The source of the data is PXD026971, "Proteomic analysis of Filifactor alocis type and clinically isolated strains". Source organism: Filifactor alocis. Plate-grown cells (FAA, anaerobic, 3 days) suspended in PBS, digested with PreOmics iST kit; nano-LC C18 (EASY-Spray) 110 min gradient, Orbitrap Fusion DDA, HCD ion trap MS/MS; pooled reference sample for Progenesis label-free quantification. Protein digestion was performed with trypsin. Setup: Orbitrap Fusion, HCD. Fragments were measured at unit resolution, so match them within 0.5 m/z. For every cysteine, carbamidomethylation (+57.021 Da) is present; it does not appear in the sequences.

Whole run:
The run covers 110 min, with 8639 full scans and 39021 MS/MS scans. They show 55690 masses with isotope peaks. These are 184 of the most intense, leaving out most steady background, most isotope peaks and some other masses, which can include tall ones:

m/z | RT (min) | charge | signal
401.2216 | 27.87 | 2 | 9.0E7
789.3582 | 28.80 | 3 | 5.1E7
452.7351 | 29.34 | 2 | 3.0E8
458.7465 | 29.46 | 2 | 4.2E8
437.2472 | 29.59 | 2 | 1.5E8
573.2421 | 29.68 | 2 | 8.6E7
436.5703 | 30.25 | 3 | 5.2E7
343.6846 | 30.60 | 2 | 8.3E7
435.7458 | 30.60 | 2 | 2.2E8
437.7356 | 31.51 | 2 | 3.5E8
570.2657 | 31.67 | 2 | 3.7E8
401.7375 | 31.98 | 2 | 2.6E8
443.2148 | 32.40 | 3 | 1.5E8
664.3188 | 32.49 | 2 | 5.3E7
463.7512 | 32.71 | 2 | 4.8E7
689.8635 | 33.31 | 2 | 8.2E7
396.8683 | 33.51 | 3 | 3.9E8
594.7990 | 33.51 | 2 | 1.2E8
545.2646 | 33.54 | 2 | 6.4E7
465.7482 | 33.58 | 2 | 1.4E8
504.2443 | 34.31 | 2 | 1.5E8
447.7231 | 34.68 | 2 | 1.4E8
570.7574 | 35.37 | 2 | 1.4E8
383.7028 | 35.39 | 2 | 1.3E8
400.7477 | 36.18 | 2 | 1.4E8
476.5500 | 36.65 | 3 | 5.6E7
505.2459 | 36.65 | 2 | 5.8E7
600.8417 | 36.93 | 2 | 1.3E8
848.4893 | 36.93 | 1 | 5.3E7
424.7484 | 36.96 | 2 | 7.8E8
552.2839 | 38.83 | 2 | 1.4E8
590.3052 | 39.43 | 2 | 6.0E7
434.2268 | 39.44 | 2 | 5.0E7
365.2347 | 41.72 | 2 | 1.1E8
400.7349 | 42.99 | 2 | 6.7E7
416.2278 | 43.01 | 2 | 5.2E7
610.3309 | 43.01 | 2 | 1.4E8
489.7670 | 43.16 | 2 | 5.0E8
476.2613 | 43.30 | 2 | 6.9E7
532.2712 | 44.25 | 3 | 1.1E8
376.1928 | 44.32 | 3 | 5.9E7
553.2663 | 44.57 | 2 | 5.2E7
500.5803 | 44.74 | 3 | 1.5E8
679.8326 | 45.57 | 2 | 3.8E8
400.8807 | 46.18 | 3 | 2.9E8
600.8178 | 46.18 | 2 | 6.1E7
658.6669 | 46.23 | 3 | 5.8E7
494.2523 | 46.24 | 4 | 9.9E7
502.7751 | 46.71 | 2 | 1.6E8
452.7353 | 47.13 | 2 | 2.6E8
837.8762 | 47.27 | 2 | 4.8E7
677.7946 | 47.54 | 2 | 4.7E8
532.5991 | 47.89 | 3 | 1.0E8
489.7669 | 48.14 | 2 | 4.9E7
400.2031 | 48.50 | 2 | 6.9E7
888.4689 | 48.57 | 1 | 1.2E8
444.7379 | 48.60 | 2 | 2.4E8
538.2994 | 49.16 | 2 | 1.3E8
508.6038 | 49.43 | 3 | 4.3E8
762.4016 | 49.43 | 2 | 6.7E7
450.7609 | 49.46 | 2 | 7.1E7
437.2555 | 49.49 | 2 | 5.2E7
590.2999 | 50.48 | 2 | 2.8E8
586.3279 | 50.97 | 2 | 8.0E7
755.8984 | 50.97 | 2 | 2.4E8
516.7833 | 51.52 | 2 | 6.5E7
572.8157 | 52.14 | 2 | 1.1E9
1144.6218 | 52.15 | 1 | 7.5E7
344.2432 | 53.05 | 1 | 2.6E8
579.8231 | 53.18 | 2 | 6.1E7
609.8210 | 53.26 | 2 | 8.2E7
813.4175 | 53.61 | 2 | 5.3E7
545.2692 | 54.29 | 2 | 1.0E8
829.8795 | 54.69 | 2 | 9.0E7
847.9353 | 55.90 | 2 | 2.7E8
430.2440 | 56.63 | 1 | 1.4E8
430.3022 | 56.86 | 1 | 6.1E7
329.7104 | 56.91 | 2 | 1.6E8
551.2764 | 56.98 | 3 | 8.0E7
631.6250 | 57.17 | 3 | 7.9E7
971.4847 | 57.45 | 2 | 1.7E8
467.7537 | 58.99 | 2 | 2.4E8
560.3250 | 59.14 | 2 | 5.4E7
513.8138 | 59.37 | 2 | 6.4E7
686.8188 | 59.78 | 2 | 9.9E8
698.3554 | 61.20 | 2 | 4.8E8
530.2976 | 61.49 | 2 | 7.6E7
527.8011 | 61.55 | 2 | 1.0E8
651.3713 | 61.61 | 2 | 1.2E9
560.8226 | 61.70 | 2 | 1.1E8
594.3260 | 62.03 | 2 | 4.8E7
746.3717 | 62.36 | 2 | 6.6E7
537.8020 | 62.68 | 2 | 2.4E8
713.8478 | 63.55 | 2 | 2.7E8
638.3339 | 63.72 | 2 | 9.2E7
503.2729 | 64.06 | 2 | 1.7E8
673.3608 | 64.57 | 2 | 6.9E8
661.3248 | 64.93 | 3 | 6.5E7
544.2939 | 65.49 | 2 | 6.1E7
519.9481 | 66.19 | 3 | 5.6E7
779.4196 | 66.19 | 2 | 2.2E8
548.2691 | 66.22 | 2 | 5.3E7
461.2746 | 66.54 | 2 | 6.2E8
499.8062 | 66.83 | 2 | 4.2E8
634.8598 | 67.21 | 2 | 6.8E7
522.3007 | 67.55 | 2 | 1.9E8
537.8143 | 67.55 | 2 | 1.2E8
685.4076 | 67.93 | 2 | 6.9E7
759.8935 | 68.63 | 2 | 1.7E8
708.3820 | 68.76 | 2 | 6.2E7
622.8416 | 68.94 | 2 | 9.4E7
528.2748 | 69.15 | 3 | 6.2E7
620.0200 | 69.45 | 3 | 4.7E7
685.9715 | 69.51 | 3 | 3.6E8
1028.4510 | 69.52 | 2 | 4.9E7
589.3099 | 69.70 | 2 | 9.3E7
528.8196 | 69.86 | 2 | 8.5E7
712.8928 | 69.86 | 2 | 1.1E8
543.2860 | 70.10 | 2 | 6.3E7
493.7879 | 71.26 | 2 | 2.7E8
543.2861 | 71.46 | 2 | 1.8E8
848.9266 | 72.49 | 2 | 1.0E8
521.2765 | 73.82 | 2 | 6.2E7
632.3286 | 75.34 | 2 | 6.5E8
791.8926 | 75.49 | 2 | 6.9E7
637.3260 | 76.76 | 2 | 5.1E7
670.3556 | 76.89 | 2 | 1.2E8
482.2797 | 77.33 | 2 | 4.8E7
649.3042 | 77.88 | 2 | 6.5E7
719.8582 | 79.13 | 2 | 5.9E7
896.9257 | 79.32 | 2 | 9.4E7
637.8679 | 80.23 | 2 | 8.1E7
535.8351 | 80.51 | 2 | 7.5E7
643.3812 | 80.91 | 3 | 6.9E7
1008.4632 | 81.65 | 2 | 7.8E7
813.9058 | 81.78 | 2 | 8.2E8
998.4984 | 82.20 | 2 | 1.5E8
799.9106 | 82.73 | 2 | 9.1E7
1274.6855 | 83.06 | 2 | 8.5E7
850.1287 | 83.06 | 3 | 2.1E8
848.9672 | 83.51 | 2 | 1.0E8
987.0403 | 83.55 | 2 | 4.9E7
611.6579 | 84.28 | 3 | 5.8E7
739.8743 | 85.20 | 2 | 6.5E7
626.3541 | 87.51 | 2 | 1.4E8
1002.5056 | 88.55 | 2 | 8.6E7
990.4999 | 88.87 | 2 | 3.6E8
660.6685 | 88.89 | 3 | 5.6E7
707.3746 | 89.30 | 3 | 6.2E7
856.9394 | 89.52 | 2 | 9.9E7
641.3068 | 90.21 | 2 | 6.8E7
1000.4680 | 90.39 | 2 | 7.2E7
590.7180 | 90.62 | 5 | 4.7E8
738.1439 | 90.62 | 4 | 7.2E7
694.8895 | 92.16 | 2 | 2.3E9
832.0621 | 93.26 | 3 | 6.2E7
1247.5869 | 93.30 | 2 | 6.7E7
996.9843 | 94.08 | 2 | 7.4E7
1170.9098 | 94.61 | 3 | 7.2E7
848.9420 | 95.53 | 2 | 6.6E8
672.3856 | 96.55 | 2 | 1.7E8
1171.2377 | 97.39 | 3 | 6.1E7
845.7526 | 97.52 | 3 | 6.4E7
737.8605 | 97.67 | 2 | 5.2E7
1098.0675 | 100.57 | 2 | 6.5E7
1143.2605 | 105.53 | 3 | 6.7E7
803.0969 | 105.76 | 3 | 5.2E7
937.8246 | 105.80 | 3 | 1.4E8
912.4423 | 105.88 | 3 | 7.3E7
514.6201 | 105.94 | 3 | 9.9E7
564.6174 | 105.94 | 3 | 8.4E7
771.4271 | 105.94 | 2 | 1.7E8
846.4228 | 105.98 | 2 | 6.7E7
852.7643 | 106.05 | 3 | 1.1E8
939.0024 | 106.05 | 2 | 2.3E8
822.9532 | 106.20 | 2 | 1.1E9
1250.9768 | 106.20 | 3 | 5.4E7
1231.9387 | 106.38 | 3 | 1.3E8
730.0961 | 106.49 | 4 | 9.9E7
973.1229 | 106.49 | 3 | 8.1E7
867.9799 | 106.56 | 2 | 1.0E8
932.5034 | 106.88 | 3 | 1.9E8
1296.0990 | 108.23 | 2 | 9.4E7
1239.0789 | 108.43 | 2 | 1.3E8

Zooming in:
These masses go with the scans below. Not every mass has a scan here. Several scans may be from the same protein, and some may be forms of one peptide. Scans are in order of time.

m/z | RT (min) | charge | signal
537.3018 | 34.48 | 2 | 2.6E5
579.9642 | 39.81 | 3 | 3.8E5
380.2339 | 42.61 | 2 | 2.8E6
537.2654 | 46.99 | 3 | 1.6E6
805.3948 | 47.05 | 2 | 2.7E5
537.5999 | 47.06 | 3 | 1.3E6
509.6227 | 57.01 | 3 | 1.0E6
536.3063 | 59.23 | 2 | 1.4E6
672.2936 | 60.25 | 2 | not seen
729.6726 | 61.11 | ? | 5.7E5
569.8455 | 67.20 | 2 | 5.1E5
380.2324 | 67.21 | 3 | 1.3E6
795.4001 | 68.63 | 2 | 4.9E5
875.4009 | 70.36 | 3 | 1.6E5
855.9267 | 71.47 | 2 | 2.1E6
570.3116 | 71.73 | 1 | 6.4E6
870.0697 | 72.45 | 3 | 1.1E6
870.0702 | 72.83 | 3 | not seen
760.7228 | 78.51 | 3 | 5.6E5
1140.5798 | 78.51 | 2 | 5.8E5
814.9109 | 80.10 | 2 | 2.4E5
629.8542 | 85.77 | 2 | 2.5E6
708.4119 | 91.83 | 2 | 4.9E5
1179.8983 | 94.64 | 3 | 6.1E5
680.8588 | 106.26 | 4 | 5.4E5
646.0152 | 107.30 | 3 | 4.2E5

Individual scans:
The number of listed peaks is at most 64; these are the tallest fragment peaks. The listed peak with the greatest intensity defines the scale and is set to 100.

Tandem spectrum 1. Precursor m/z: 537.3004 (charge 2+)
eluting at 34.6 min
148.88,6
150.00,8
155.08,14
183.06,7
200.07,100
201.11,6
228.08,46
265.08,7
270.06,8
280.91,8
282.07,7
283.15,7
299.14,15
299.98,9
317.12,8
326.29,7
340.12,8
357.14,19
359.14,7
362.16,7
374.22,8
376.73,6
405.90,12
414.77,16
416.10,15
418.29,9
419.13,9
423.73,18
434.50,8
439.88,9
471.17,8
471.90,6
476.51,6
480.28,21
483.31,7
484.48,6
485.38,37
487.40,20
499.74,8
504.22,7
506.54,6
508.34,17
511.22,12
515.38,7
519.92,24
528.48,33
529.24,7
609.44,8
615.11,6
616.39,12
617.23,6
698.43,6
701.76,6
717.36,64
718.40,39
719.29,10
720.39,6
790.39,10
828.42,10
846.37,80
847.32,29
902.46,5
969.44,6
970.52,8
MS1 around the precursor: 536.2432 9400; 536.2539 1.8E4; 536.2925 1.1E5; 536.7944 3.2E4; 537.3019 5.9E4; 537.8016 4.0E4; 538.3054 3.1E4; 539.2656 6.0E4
Best hit: NLETELARK (fairly high, 90%)
Protein: Chaperone protein ClpB (clpB, D6GPV1)
Peak labels:
* 374.22 = y3
* 487.40 = y4
* 616.39 = y5
* 717.36 = y6
* 359.14 = y6^2
* 846.37 = y7
* 423.73 = y7^2
* 480.28 = y8^2
* 228.08 = b2
* 357.14 = b3
* 828.42 = y7-18
* 414.77 = y7-18^2
* 340.12 = b3-17
* 200.07 = a2
* 528.48 = prec-18^2
* 617.23 = y5 isotope
* 718.40 = y6 isotope
* 847.32 = y7 isotope

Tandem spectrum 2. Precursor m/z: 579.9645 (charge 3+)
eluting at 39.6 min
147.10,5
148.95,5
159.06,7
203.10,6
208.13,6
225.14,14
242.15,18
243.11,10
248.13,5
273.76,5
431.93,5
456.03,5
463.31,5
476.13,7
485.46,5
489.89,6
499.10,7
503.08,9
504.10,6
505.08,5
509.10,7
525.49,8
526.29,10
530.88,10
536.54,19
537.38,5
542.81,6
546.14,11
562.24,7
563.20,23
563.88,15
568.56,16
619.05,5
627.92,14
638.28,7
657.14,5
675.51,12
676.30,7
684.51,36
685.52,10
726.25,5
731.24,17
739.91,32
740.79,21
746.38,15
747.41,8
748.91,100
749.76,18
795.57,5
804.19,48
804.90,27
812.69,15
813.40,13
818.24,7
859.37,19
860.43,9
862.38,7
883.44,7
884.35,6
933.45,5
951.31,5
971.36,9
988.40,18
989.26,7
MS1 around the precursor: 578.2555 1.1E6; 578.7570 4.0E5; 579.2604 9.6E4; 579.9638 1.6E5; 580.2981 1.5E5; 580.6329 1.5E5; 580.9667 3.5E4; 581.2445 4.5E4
Best hit: LQELEHELAENERK (high, 99%)
Protein: Chaperone protein ClpB (clpB, D6GPV1)
Peak labels:
* 147.10 = y1
* 546.14 = y4
* 273.76 = y4^2
* 746.38 = y6
* 859.37 = y7
* 988.40 = y8
* 563.20 = y9^2
* 627.92 = y10^2
* 684.51 = y11^2
* 748.91 = y12^2
* 812.69 = y13^2
* 242.15 = b2
* 739.91 = y12-18^2
* 225.14 = b2-17
* 862.38 = b7-17
* 675.51 = y5 or y11-18^2
* 747.41 = y6 isotope
* 860.43 = y7 isotope
* 989.26 = y8 isotope

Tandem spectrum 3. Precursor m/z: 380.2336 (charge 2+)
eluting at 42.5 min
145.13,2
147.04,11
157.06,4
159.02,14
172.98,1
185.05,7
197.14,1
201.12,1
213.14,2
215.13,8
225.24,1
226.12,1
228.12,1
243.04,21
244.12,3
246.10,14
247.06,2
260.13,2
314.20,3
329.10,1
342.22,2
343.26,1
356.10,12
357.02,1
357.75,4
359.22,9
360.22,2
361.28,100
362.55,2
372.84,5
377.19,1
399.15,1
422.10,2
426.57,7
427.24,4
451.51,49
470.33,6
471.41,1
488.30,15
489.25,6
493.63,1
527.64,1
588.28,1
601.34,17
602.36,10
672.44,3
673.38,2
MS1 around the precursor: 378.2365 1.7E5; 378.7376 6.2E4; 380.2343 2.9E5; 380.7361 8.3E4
Best hit: SAIELVK (high, 98%)
Protein: Chaperone protein ClpB (clpB, D6GPV1)
Peak labels:
* 147.04 = y1
* 246.10 = y2
* 359.22 = y3
* 488.30 = y4
* 601.34 = y5
* 672.44 = y6
* 159.02 = b2
* 470.33 = y4-18
* 360.22 = y3 isotope
* 471.41 = y4-18 isotope
* 489.25 = y4 isotope

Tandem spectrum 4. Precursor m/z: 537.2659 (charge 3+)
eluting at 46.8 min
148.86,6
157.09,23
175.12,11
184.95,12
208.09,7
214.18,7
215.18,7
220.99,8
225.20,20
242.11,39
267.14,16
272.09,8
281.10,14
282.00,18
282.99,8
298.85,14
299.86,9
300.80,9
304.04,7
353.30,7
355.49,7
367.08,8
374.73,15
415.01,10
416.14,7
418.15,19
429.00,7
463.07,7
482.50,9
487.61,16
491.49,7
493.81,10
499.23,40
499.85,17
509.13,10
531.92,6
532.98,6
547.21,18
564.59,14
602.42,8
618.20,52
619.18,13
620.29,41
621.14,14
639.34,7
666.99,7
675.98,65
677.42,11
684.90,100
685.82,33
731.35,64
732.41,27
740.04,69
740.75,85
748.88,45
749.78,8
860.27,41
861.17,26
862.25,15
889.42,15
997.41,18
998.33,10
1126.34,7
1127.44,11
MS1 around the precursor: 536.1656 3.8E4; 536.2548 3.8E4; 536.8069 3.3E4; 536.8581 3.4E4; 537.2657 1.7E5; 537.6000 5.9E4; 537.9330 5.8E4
Compared with scan 2, this peptide measures about 128.10 Da lighter. Recurring here: scan 2's b2. Moved by the same mass, divided by the ion's charge: scan 2's y4 to 418.15 (y3 here), y6 to 618.20 (y5 here), y7 to 731.35 (y6 here), y8 to 860.27 (y7 here), y9^2 to 499.23 (y8^2 here).
Best hit: LQELEHELAENER (high, 99%)
Protein: Chaperone protein ClpB (clpB, D6GPV1)
Peak labels:
* 175.12 = y1
* 304.04 = y2
* 418.15 = y3
* 547.21 = y4
* 618.20 = y5
* 731.35 = y6
* 860.27 = y7
* 997.41 = y8
* 499.23 = y8^2
* 1126.34 = y9
* 620.29 = y10^2
* 684.90 = y11^2
* 748.88 = y12^2
* 242.11 = b2
* 157.09 = y1-18
* 214.18 = a2
* 619.18 = y5 isotope
* 732.41 = y6 isotope
* 861.17 = y7 isotope
* 998.33 = y8 isotope

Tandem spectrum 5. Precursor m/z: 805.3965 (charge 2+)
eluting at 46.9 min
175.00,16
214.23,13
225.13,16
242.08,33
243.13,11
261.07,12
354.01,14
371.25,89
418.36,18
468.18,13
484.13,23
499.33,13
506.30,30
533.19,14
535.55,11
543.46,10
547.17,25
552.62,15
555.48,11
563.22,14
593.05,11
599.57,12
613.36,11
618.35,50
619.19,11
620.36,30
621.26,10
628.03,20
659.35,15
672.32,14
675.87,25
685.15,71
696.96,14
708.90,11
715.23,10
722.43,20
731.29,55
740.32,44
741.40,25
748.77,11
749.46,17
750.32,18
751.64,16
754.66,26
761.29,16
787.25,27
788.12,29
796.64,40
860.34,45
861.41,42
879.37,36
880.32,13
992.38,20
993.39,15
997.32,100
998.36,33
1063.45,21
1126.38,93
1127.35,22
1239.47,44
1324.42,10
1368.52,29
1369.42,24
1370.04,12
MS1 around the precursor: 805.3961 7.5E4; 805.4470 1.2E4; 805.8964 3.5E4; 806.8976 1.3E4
The same neutral mass as scan 4, at another charge and at about the same time. The peaks in common include that scan's y6, y7, y8, y8^2, y9, y10^2, y11^2 and y12^2.
Best hit: LQELEHELAENER (high, 99%)
Protein: Chaperone protein ClpB (clpB, D6GPV1)
Peak labels:
* 175.00 = y1
* 418.36 = y3
* 547.17 = y4
* 618.35 = y5
* 731.29 = y6
* 860.34 = y7
* 997.32 = y8
* 499.33 = y8^2
* 1126.38 = y9
* 1239.47 = y10
* 620.36 = y10^2
* 1368.52 = y11
* 685.15 = y11^2
* 748.77 = y12^2
* 242.08 = b2
* 371.25 = b3
* 484.13 = b4
* 613.36 = b5
* 750.32 = b6
* 879.37 = b7
* 992.38 = b8
* 1063.45 = b9
* 225.13 = b2-17
* 354.01 = b3-17
* 214.23 = a2
* 796.64 = prec-18^2
* 619.19 = y5 isotope
* 880.32 = b7 isotope
* 993.39 = b8 isotope
* 998.36 = y8 isotope
* 1127.35 = y9 isotope
* 1369.42 = y11 isotope

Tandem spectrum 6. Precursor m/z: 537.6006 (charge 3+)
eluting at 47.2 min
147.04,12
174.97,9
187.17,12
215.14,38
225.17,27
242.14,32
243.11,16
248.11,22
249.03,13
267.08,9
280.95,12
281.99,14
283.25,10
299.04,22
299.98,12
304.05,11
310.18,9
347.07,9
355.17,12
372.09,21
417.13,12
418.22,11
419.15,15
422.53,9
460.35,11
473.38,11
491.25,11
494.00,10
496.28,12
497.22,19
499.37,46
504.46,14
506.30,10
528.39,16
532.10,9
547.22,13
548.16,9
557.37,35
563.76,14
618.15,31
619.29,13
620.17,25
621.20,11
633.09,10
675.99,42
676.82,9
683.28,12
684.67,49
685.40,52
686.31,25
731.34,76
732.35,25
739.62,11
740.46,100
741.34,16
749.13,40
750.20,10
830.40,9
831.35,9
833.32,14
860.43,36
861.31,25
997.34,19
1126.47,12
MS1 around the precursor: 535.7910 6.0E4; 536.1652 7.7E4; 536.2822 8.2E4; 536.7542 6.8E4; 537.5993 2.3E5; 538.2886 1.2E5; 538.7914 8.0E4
Best hit: LQELEHELAENER with an M+1 precursor (high, 99%)
Protein: Chaperone protein ClpB (clpB, D6GPV1)
Peak labels:
* 174.97 = y1
* 304.05 = y2
* 418.22 = y3
* 547.22 = y4
* 618.15 = y5
* 731.34 = y6
* 860.43 = y7
* 997.34 = y8
* 499.37 = y8^2
* 1126.47 = y9
* 563.76 = y9^2
* 620.17 = y10^2
* 684.67 = y11^2
* 749.13 = y12^2
* 242.14 = b2
* 497.22 = b8^2
* 675.99 = y11-18^2
* 619.29 = y5 isotope
* 732.35 = y6 isotope
* 861.31 = y7 isotope

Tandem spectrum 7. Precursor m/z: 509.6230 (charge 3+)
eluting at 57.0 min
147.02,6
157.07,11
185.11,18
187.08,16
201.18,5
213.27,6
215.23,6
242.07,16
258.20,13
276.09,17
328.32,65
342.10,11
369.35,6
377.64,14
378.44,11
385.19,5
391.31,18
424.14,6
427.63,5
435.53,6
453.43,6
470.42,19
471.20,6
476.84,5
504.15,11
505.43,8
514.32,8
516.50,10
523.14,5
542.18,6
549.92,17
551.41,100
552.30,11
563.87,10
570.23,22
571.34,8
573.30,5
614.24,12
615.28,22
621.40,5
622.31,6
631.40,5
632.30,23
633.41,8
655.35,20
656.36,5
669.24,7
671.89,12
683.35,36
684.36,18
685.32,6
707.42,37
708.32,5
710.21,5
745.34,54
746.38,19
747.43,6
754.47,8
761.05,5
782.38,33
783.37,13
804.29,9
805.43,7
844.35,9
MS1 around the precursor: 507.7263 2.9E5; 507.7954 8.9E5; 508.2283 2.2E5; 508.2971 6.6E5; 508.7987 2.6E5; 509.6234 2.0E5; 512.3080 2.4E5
Best hit: LADRNIVLQLDEK (high, 99%)
Protein: Chaperone protein ClpB (clpB, D6GPV1)
Peak labels:
* 147.02 = y1
* 276.09 = y2
* 504.15 = y4
* 632.30 = y5
* 745.34 = y6
* 844.35 = y7
* 671.89 = y11^2
* 707.42 = y12^2
* 185.11 = b2
* 570.23 = b5
* 683.35 = b6
* 342.10 = b6^2
* 782.38 = b7
* 615.28 = y5-17
* 470.42 = y8-18^2
* 157.07 = a2
* 614.24 = y5-18 or y10^2
* 571.34 = b5 isotope
* 633.41 = y5 isotope
* 684.36 = b6 isotope
* 746.38 = y6 isotope
* 783.37 = b7 isotope

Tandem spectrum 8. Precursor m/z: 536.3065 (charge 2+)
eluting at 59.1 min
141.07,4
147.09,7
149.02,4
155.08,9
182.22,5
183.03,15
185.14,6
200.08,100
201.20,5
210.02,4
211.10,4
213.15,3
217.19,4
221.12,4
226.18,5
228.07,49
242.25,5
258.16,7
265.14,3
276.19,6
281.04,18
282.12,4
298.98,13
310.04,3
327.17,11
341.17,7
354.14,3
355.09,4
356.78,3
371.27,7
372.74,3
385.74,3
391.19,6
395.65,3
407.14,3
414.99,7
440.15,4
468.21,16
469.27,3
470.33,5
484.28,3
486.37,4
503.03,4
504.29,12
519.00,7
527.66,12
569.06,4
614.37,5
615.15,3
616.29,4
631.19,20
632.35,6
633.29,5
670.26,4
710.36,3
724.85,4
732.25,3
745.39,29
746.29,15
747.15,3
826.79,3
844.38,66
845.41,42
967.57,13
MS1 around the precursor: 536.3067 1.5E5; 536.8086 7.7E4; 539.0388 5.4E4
Relative to scan 7, this peptide measures about 455.25 Da lighter. Recurring here: scan 7's y1, y2, y4, y6 and y7. Moved by the same mass: scan 7's b6 to 228.07 (b2 here), b7 to 327.17 (b3 here).
Best hit: NIVLQLDEK (high, 99%)
Protein: Chaperone protein ClpB (clpB, D6GPV1)
Peak labels:
* 147.09 = y1
* 276.19 = y2
* 391.19 = y3
* 504.29 = y4
* 745.39 = y6
* 844.38 = y7
* 228.07 = b2
* 327.17 = b3
* 258.16 = y2-18
* 614.37 = y5-18
* 210.02 = b2-18
* 200.08 = a2
* 746.29 = y6 isotope
* 845.41 = y7 isotope

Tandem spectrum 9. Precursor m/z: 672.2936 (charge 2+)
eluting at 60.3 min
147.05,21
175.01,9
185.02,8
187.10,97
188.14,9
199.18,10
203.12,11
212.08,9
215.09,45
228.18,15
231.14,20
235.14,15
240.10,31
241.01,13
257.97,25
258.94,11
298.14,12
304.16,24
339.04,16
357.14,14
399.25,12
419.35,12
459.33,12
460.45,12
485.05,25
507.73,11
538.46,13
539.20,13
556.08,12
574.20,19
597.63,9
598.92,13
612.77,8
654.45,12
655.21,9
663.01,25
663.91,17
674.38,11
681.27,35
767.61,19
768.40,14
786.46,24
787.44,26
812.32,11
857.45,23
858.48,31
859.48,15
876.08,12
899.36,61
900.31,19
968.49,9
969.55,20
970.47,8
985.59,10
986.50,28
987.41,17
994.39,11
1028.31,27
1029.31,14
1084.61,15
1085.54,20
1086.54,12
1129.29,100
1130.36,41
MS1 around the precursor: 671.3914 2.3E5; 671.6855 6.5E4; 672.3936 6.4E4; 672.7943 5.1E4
Best hit: TLTESMFDDER (high, 99%)
Protein: Chaperone protein ClpB (clpB, D6GPV1)
Peak labels:
* 175.01 = y1
* 304.16 = y2
* 681.27 = y5
* 812.32 = y6
* 899.36 = y7
* 1028.31 = y8
* 1129.29 = y9
* 215.09 = b2
* 298.14 = b3-18
* 187.10 = a2
* 900.31 = y7 isotope
* 1029.31 = y8 isotope
* 1130.36 = y9 isotope

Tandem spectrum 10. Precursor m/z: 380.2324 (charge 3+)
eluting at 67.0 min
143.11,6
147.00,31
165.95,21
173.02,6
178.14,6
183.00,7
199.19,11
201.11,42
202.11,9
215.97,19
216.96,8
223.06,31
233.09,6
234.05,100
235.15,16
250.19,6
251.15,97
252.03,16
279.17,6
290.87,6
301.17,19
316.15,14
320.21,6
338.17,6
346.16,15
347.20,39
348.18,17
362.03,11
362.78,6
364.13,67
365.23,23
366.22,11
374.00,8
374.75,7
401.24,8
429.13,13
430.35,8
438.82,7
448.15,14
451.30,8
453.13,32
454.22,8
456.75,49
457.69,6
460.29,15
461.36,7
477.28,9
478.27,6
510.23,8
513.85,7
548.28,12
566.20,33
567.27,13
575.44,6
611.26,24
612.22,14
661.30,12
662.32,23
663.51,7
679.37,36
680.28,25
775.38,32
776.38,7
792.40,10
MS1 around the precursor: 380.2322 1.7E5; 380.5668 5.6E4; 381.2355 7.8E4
Best hit: ILHLSDILSK (high, 99%)
Protein: Chaperone protein ClpB (clpB, D6GPV1)
Peak labels:
* 147.00 = y1
* 234.05 = y2
* 347.20 = y3
* 460.29 = y4
* 662.32 = y6
* 775.38 = y7
* 456.75 = y8^2
* 364.13 = b3
* 477.28 = b4
* 679.37 = b6
* 792.40 = b7
* 453.13 = b8^2
* 279.17 = y5-18^2
* 346.16 = b3-18
* 661.30 = b6-18
* 199.19 = a2
* 365.23 = b3 isotope
* 663.51 = y6 isotope
* 776.38 = y7 isotope

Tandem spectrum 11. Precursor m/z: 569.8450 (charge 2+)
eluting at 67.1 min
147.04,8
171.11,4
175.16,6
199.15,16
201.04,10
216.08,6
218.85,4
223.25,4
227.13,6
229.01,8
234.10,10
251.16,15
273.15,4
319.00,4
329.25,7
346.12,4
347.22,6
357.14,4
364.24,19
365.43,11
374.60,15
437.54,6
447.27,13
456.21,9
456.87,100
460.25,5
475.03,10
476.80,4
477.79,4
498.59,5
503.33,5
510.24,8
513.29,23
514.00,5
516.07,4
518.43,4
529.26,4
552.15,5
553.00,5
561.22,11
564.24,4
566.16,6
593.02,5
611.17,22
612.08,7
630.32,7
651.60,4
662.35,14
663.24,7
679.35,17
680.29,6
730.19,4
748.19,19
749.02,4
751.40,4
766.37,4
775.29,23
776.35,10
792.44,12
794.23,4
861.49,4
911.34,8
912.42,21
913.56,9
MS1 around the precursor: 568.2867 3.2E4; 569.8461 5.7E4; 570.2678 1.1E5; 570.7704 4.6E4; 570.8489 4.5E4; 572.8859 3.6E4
Same neutral mass as scan 10, in a different charge state and at about the same time. Shared peaks include that scan's b7, y1, y2, y3, y4, y6, y7 and y8^2.
Best hit: ILHLSDILSK (high, 99%)
Protein: Chaperone protein ClpB (clpB, D6GPV1)
Peak labels:
* 147.04 = y1
* 234.10 = y2
* 347.22 = y3
* 460.25 = y4
* 662.35 = y6
* 775.29 = y7
* 912.42 = y8
* 456.87 = y8^2
* 513.29 = y9^2
* 227.13 = b2
* 364.24 = b3
* 564.24 = b5
* 679.35 = b6
* 792.44 = b7
* 216.08 = y2-18
* 329.25 = y3-18
* 346.12 = b3-18
* 199.15 = a2
* 663.24 = y6 isotope
* 680.29 = b6 isotope
* 776.35 = y7 isotope
* 913.56 = y8 isotope

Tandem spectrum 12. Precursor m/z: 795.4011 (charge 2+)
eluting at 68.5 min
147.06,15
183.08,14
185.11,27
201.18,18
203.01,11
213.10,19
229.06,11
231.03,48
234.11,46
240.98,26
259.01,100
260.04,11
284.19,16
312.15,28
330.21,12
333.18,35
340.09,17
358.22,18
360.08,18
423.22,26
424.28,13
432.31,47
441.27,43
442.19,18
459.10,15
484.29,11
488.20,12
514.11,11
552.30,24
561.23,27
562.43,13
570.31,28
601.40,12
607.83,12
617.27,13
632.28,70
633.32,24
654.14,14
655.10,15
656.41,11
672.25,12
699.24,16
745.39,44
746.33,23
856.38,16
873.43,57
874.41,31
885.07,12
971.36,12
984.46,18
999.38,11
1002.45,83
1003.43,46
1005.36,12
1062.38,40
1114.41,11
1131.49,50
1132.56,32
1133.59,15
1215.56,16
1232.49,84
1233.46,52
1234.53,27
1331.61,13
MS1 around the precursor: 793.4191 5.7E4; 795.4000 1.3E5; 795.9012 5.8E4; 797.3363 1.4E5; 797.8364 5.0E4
Best hit: EEVTEEQIAEVVSK (high, 99%)
Protein: Chaperone protein ClpB (clpB, D6GPV1)
Peak labels:
* 147.06 = y1
* 234.11 = y2
* 333.18 = y3
* 432.31 = y4
* 561.23 = y5
* 632.28 = y6
* 745.39 = y7
* 873.43 = y8
* 1002.45 = y9
* 1131.49 = y10
* 1232.49 = y11
* 1331.61 = y12
* 259.01 = b2
* 358.22 = b3
* 459.10 = b4
* 856.38 = y8-17
* 984.46 = y9-18
* 1215.56 = y11-17
* 240.98 = b2-18
* 340.09 = b3-18
* 699.24 = b6-18
* 231.03 = a2
* 330.21 = a3
* 633.32 = y6 isotope
* 746.33 = y7 isotope
* 874.41 = y8 isotope
* 1003.43 = y9 isotope
* 1132.56 = y10 isotope
* 1233.46 = y11 isotope

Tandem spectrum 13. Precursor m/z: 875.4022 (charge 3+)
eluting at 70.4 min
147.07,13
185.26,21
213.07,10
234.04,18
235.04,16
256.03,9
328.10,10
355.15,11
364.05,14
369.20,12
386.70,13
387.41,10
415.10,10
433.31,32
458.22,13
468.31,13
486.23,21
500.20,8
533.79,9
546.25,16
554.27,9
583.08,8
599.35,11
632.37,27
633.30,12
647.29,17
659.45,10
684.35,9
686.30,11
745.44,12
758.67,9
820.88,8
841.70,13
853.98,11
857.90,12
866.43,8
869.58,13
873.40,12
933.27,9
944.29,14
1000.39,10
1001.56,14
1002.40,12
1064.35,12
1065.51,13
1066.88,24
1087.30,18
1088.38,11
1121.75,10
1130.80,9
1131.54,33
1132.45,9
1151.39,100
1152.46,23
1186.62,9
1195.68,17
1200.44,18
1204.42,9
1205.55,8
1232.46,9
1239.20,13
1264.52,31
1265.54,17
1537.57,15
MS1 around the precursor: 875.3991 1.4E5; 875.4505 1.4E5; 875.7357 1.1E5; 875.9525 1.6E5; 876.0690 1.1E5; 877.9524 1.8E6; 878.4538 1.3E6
Compared with scan 12, this peptide measures about 1034.40 Da heavier. Shared peaks include scan 12's y1, y2, y6, y7, y10 and y11.
Best hit: M(ox)SEEEDAAREEVTEEQIAEVVSK (high, 99%)
Protein: Chaperone protein ClpB (clpB, D6GPV1)
Peak labels:
* 147.07 = y1
* 234.04 = y2
* 632.37 = y6
* 745.44 = y7
* 1131.54 = y10
* 1232.46 = y11
* 1066.88 = y19^2
* 1195.68 = y21^2
* 1239.20 = y22^2
* 364.05 = b3
* 647.29 = b11^2
* 1186.62 = y21-18^2
* 873.40 = y8 or y15^2
* 869.58 = prec-18^3
* 633.30 = y6 isotope
* 1132.45 = y10 isotope

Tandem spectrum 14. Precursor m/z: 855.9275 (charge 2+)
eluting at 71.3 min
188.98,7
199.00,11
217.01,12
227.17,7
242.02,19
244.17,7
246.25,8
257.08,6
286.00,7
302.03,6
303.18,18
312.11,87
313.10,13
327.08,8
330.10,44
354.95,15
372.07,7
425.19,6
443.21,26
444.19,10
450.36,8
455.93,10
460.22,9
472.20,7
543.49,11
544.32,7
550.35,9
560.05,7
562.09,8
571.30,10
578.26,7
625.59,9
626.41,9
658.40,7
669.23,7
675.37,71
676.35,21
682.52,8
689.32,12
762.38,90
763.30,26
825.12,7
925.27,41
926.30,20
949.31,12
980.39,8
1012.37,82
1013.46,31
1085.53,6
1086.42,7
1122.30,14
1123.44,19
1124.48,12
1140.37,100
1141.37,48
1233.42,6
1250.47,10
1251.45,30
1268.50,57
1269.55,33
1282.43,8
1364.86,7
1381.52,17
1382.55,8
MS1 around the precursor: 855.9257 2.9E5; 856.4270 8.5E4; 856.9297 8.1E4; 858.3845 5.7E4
Best hit: DTILQQSYSPQFGAR (high, 99%)
Protein: Chaperone protein ClpB (clpB, D6GPV1)
Peak labels:
* 246.25 = y2
* 303.18 = y3
* 450.36 = y4
* 578.26 = y5
* 675.37 = y6
* 762.38 = y7
* 925.27 = y8
* 1012.37 = y9
* 1140.37 = y10
* 1268.50 = y11
* 1381.52 = y12
* 217.01 = b2
* 330.10 = b3
* 443.21 = b4
* 571.30 = b5
* 949.31 = b8
* 286.00 = y3-17
* 560.05 = y5-18
* 658.40 = y6-17
* 1123.44 = y10-17
* 1250.47 = y11-18
* 199.00 = b2-18
* 312.11 = b3-18
* 425.19 = b4-18
* 188.98 = a2
* 302.03 = a3
* 1233.42 = a11
* 444.19 = b4 isotope
* 676.35 = y6 isotope
* 763.30 = y7 isotope
* 926.30 = y8 isotope
* 1013.46 = y9 isotope
* 1124.48 = y10-17 isotope
* 1141.37 = y10 isotope
* 1269.55 = y11 isotope
* 1382.55 = y12 isotope

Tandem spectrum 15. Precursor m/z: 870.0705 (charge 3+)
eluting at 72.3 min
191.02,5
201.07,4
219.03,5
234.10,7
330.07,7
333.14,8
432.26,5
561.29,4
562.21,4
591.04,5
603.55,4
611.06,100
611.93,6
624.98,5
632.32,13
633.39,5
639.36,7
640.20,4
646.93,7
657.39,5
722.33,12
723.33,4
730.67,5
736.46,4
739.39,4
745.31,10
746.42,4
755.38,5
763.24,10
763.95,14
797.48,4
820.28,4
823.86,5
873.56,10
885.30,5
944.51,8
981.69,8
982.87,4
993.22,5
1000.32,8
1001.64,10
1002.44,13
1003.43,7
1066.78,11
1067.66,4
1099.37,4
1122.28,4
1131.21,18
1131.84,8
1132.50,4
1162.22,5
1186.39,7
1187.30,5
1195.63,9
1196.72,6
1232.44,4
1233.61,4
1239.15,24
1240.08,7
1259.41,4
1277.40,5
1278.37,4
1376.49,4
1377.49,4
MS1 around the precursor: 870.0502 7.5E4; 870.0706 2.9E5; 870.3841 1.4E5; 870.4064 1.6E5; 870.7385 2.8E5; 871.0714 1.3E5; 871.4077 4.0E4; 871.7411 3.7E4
Relative to scan 13, the neutral mass is about 16.00 Da lighter. Shared peaks include that scan's y2, y6, y7, y11, y19^2, y21^2 and y22^2. Shifted by that mass, divided by the ion's charge: scan 13's b11^2 to 639.36.
Best hit: MSEEEDAAREEVTEEQIAEVVSK (high, 99%)
Protein: Chaperone protein ClpB (clpB, D6GPV1)
Peak labels:
* 234.10 = y2
* 333.14 = y3
* 432.26 = y4
* 561.29 = y5
* 632.32 = y6
* 745.31 = y7
* 1002.44 = y9
* 1232.44 = y11
* 944.51 = y17^2
* 1066.78 = y19^2
* 1131.21 = y20^2
* 1195.63 = y21^2
* 1239.15 = y22^2
* 219.03 = b2
* 1277.40 = b11
* 639.36 = b11^2
* 1376.49 = b12
* 739.39 = b13^2
* 201.07 = b2-18
* 330.07 = b3-18
* 1259.41 = b11-18
* 191.02 = a2
* 722.33 = y13-17^2 or y13-18^2
* 873.56 = y8 or y15^2
* 633.39 = y6 isotope
* 746.42 = y7 isotope
* 1003.43 = y9 isotope
* 1233.61 = y11 isotope
* 1278.37 = b11 isotope
* 1377.49 = b12 isotope

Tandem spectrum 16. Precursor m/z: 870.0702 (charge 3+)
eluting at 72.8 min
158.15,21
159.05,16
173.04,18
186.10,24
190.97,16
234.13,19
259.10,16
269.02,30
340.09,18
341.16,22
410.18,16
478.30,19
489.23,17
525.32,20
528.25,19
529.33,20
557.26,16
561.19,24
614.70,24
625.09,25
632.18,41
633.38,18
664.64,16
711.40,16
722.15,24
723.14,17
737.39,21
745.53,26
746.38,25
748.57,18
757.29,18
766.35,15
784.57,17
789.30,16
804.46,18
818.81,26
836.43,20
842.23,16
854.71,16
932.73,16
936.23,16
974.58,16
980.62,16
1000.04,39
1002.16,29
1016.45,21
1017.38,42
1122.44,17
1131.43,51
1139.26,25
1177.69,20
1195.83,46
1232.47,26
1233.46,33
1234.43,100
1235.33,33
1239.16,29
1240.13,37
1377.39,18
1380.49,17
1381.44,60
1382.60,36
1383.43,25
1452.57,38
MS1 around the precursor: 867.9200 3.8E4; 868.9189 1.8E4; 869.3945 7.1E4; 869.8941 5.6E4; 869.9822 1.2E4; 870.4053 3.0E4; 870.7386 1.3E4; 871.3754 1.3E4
The same precursor as scan 15 and at about the same time. Recurring here: that scan's y2, y5, y6, y11, y21^2 and y22^2.
Best hit: MSEEEDAAREEVTEEQIAEVVSK (fairly high, 90%)
Protein: Chaperone protein ClpB (clpB, D6GPV1)
Peak labels:
* 234.13 = y2
* 561.19 = y5
* 632.18 = y6
* 1131.43 = y10
* 1232.47 = y11
* 711.40 = y19^3
* 1195.83 = y21^2
* 1239.16 = y22^2
* 932.73 = b16^2
* 190.97 = a2
* 1002.16 = y18^2 or b9-17

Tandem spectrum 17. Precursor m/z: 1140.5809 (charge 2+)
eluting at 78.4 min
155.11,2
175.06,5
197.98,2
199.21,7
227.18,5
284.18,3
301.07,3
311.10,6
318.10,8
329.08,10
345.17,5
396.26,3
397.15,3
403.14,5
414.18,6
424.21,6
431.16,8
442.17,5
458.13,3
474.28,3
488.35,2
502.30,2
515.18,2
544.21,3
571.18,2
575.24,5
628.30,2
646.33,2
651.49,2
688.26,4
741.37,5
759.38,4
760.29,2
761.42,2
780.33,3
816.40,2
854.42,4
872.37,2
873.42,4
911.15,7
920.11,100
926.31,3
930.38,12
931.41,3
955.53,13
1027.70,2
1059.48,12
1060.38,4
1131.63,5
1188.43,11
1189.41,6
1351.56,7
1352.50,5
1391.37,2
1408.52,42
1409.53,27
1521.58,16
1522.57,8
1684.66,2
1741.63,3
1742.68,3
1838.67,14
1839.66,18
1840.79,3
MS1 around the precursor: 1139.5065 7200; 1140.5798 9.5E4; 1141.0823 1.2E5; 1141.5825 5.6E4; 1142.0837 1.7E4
Best hit: LIGSAPGYIGYEEGGQLTEAVR (high, 99%)
Protein: Chaperone protein ClpB (clpB, D6GPV1)
Peak labels:
* 175.06 = y1
* 345.17 = y3
* 474.28 = y4
* 575.24 = y5
* 688.26 = y6
* 816.40 = y7
* 873.42 = y8
* 930.38 = y9
* 1059.48 = y10
* 1188.43 = y11
* 1351.56 = y12
* 1408.52 = y13
* 1521.58 = y14
* 761.42 = y14^2
* 1684.66 = y15
* 1741.63 = y16
* 1838.67 = y17
* 920.11 = y17^2
* 955.53 = y18^2
* 227.18 = b2
* 284.18 = b3
* 442.17 = b5
* 759.38 = b8
* 872.37 = b9
* 424.21 = b5-18
* 741.37 = b8-18
* 854.42 = b9-18
* 199.21 = a2
* 414.18 = a5
* 1131.63 = prec-18^2
* 760.29 = b8 isotope
* 931.41 = y9 isotope
* 1060.38 = y10 isotope
* 1189.41 = y11 isotope
* 1352.50 = y12 isotope
* 1409.53 = y13 isotope
* 1522.57 = y14 isotope
* 1742.68 = y16 isotope
* 1839.66 = y17 isotope

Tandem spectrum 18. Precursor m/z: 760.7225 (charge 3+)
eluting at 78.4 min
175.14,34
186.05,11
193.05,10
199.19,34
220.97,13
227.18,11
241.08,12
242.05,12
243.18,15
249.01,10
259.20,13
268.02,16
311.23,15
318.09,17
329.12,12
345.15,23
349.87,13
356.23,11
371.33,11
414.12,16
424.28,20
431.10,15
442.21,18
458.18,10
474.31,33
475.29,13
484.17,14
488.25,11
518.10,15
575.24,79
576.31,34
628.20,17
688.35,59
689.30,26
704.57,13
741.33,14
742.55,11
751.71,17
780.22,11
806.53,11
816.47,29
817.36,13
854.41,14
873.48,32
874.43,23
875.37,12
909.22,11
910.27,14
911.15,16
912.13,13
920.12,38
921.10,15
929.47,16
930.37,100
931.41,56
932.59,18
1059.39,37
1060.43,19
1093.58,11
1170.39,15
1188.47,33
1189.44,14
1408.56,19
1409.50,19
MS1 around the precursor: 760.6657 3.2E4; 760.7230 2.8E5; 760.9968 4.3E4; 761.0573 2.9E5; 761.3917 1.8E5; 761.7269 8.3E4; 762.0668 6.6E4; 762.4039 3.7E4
Same neutral mass as scan 17, in a different charge state and at about the same time. Recurring here: that scan's y6, y7, y8, y9, y10, y11, y13 and y17^2.
Best hit: LIGSAPGYIGYEEGGQLTEAVR (high, 99%)
Protein: Chaperone protein ClpB (clpB, D6GPV1)
Peak labels:
* 175.14 = y1
* 345.15 = y3
* 474.31 = y4
* 575.24 = y5
* 688.35 = y6
* 816.47 = y7
* 873.48 = y8
* 930.37 = y9
* 1059.39 = y10
* 1188.47 = y11
* 1408.56 = y13
* 920.12 = y17^2
* 227.18 = b2
* 442.21 = b5
* 929.47 = b10
* 424.28 = b5-18
* 741.33 = b8-18
* 854.41 = b9-18
* 199.19 = a2
* 704.57 = b14^2 or y13^2
* 475.29 = y4 isotope
* 576.31 = y5 isotope
* 689.30 = y6 isotope
* 817.36 = y7 isotope
* 931.41 = y9 isotope
* 1060.43 = y10 isotope
* 1189.44 = y11 isotope
* 1409.50 = y13 isotope

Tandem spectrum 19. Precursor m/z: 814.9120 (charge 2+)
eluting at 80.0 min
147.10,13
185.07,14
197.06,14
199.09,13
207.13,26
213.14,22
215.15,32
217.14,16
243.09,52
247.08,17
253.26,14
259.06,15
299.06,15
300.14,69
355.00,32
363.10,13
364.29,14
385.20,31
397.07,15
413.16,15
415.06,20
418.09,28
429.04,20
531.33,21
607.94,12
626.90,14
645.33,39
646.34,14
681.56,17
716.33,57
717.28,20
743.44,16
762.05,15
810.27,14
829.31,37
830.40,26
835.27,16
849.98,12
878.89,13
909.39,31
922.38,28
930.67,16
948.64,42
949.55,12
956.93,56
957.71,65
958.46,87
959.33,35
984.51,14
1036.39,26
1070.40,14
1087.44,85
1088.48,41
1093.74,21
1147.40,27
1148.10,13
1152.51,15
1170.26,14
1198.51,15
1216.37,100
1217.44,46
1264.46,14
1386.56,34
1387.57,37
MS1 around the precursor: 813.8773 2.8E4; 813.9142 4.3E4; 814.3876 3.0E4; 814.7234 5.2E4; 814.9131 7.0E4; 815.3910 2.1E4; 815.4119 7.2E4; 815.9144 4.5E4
Best hit: LEGLEEELANLNER (high, 99%)
Protein: Chaperone protein ClpB (clpB, D6GPV1)
Peak labels:
* 418.09 = y3
* 531.33 = y4
* 645.33 = y5
* 716.33 = y6
* 829.31 = y7
* 958.46 = y8
* 1087.44 = y9
* 1216.37 = y10
* 1386.56 = y12
* 243.09 = b2
* 300.14 = b3
* 413.16 = b4
* 984.51 = b9
* 1198.51 = y10-18
* 215.15 = a2
* 385.20 = a4
* 1070.40 = y9-17 or a10
* 646.34 = y5 isotope
* 717.28 = y6 isotope
* 959.33 = y8 isotope
* 1088.48 = y9 isotope
* 1217.44 = y10 isotope

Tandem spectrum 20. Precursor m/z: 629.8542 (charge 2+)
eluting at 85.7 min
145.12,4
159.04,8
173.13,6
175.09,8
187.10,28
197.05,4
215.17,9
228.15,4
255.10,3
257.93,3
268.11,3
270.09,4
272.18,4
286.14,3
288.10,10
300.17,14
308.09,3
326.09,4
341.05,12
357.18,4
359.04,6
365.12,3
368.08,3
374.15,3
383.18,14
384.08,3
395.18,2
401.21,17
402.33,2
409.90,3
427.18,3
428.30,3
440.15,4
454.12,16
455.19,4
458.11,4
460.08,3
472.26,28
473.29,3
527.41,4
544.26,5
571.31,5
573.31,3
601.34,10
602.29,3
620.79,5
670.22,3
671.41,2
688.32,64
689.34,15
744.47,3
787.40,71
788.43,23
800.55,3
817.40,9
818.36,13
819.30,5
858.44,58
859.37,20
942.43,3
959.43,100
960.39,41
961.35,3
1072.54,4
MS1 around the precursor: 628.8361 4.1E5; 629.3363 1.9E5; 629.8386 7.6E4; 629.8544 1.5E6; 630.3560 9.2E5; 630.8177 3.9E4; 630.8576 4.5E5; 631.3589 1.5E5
Best hit: DAITAVSEAIIR (high, 99%)
Protein: Chaperone protein ClpB (clpB, D6GPV1)
Peak labels:
* 175.09 = y1
* 288.10 = y2
* 601.34 = y5
* 688.32 = y6
* 787.40 = y7
* 858.44 = y8
* 959.43 = y9
* 1072.54 = y10
* 187.10 = b2
* 300.17 = b3
* 571.31 = b6
* 270.09 = y2-18
* 942.43 = y9-17
* 383.18 = b4-18
* 454.12 = b5-18
* 159.04 = a2
* 272.18 = a3
* 401.21 = b4 or y3
* 472.26 = b5 or y4
* 620.79 = prec-18^2
* 384.08 = b4-18 isotope
* 455.19 = b5-18 isotope
* 602.29 = y5 isotope
* 689.34 = y6 isotope
* 788.43 = y7 isotope
* 859.37 = y8 isotope
* 960.39 = y9 isotope

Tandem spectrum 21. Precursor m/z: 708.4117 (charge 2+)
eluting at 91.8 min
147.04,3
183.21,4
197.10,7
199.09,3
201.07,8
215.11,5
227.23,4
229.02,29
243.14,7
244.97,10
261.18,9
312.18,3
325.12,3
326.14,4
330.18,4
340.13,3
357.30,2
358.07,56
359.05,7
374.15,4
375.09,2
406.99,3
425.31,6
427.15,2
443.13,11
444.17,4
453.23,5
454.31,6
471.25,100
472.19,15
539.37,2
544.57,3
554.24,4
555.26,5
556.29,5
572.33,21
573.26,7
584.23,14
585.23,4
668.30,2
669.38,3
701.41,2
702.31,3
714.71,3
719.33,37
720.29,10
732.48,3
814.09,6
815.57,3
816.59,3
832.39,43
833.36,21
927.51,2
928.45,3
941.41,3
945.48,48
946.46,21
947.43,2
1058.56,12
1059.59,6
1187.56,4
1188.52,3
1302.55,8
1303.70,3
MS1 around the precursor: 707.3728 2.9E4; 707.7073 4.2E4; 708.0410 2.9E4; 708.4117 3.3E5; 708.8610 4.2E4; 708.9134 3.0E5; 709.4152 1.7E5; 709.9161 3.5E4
Best hit: IDEIILFTPLNK (high, 99%)
Protein: Chaperone protein ClpB (clpB, D6GPV1)
Peak labels:
* 147.04 = y1
* 261.18 = y2
* 374.15 = y3
* 471.25 = y4
* 572.33 = y5
* 719.33 = y6
* 832.39 = y7
* 945.48 = y8
* 1058.56 = y9
* 1187.56 = y10
* 1302.55 = y11
* 229.02 = b2
* 358.07 = b3
* 584.23 = b5
* 243.14 = y2-18
* 554.24 = y5-18
* 555.26 = y5-17
* 701.41 = y6-18
* 702.31 = y6-17
* 340.13 = b3-18
* 201.07 = a2
* 330.18 = a3
* 443.13 = a4
* 556.29 = a5
* 669.38 = a6
* 359.05 = b3 isotope
* 472.19 = y4 isotope
* 573.26 = y5 isotope
* 585.23 = b5 isotope
* 720.29 = y6 isotope
* 833.36 = y7 isotope
* 946.46 = y8 isotope
* 1059.59 = y9 isotope
* 1188.52 = y10 isotope
* 1303.70 = y11 isotope

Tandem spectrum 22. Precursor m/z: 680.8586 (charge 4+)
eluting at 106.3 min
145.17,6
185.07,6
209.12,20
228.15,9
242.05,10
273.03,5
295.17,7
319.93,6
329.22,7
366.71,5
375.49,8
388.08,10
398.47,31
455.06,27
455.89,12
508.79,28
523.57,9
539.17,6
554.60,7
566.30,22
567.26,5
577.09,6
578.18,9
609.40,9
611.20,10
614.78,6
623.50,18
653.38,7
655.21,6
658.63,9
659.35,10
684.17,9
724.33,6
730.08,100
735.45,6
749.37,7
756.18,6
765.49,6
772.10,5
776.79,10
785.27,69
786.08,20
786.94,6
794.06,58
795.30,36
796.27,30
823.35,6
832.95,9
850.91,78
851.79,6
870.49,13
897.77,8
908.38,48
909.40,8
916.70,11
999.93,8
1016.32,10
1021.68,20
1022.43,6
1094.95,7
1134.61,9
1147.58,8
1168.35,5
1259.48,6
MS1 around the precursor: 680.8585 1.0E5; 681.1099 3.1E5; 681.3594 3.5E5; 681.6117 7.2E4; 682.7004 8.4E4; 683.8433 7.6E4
Best hit: AHPDIFNILLQVLDDGRLTDNQGR (fairly high, 90%)
Protein: Chaperone protein ClpB (clpB, D6GPV1)
Peak labels:
* 295.17 = y5^2
* 508.79 = y9^2
* 566.30 = y10^2
* 730.08 = y13^2
* 794.06 = y14^2
* 850.91 = y15^2
* 209.12 = b2
* 398.47 = b7^2
* 908.38 = b8
* 455.06 = b8^2
* 1021.68 = b9
* 1134.61 = b10
* 1016.32 = y9 or b18^2
* 909.40 = b8 isotope

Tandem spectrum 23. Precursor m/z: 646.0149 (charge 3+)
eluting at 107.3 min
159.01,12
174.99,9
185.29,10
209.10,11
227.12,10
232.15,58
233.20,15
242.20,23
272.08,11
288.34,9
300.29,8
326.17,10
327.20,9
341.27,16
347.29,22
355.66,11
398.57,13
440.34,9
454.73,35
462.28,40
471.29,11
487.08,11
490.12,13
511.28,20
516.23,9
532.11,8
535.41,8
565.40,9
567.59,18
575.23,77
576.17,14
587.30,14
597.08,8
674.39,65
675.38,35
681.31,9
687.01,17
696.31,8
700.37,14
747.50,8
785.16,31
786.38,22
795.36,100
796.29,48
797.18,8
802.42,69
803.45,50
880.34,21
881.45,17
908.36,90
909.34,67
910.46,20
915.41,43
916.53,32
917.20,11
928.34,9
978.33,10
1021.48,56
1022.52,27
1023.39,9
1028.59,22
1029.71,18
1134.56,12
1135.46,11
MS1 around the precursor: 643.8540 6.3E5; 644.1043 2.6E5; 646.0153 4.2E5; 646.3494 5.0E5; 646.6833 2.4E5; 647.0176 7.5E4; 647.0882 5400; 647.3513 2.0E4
Compared with scan 22, this peptide measures about 784.38 Da lighter. The peaks in common include that scan's b2, b8, b8^2, b9 and b10.
Best hit: AHPDIFNILLQVLDDGR (high, 99%)
Protein: Chaperone protein ClpB (clpB, D6GPV1)
Peak labels:
* 174.99 = y1
* 232.15 = y2
* 347.29 = y3
* 462.28 = y4
* 575.23 = y5
* 674.39 = y6
* 802.42 = y7
* 915.41 = y8
* 1028.59 = y9
* 209.10 = b2
* 341.27 = b6^2
* 908.36 = b8
* 454.73 = b8^2
* 1021.48 = b9
* 511.28 = b9^2
* 1134.56 = b10
* 516.23 = b5-18
* 288.34 = y5^2 or b3-18
* 681.31 = b6 or b12^2
* 795.36 = b7 or b14^2
* 576.17 = y5 isotope
* 675.38 = y6 isotope
* 909.34 = b8 isotope
* 916.53 = y8 isotope
* 1022.52 = b9 isotope
* 1135.46 = b10 isotope

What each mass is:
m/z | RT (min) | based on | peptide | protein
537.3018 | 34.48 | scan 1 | NLETELARK | clpB
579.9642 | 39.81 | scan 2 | LQELEHELAENERK | clpB
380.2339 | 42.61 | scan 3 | SAIELVK | clpB
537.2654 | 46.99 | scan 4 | LQELEHELAENER | clpB
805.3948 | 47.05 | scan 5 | LQELEHELAENER | clpB
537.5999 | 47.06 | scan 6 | LQELEHELAENER with an M+1 precursor | clpB
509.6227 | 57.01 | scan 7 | LADRNIVLQLDEK | clpB
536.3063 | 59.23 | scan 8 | NIVLQLDEK | clpB
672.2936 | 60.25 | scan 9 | TLTESMFDDER | clpB
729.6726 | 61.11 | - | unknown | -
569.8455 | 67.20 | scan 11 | ILHLSDILSK | clpB
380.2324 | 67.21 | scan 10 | ILHLSDILSK | clpB
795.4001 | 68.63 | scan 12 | EEVTEEQIAEVVSK | clpB
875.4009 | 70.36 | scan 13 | M(ox)SEEEDAAREEVTEEQIAEVVSK | clpB
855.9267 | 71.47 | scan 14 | DTILQQSYSPQFGAR | clpB
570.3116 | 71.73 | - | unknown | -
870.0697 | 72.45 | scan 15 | MSEEEDAAREEVTEEQIAEVVSK | clpB
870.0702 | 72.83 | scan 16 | MSEEEDAAREEVTEEQIAEVVSK | clpB
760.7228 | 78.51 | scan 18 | LIGSAPGYIGYEEGGQLTEAVR | clpB
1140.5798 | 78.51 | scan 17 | LIGSAPGYIGYEEGGQLTEAVR | clpB
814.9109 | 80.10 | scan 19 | LEGLEEELANLNER | clpB
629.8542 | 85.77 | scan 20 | DAITAVSEAIIR | clpB
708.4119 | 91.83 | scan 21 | IDEIILFTPLNK | clpB
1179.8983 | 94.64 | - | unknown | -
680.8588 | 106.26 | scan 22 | AHPDIFNILLQVLDDGRLTDNQGR | clpB
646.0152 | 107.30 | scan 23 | AHPDIFNILLQVLDDGR | clpB

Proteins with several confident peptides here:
- Scans 1, 2, 3, 4, 5, 6, 7, 8, 9, 10, 11, 12, 13, 14, 15, 16, 17, 18, 19, 20, 21, 22 and 23: 17 peptides of Chaperone protein ClpB (clpB, D6GPV1). These scans cover residues 441-454, 477-483, 506-542, 559-568, 575-586, 617-627, 646-667, 682-705, 759-770, 788-800, 803-817 and 826-834 of its 859 residues.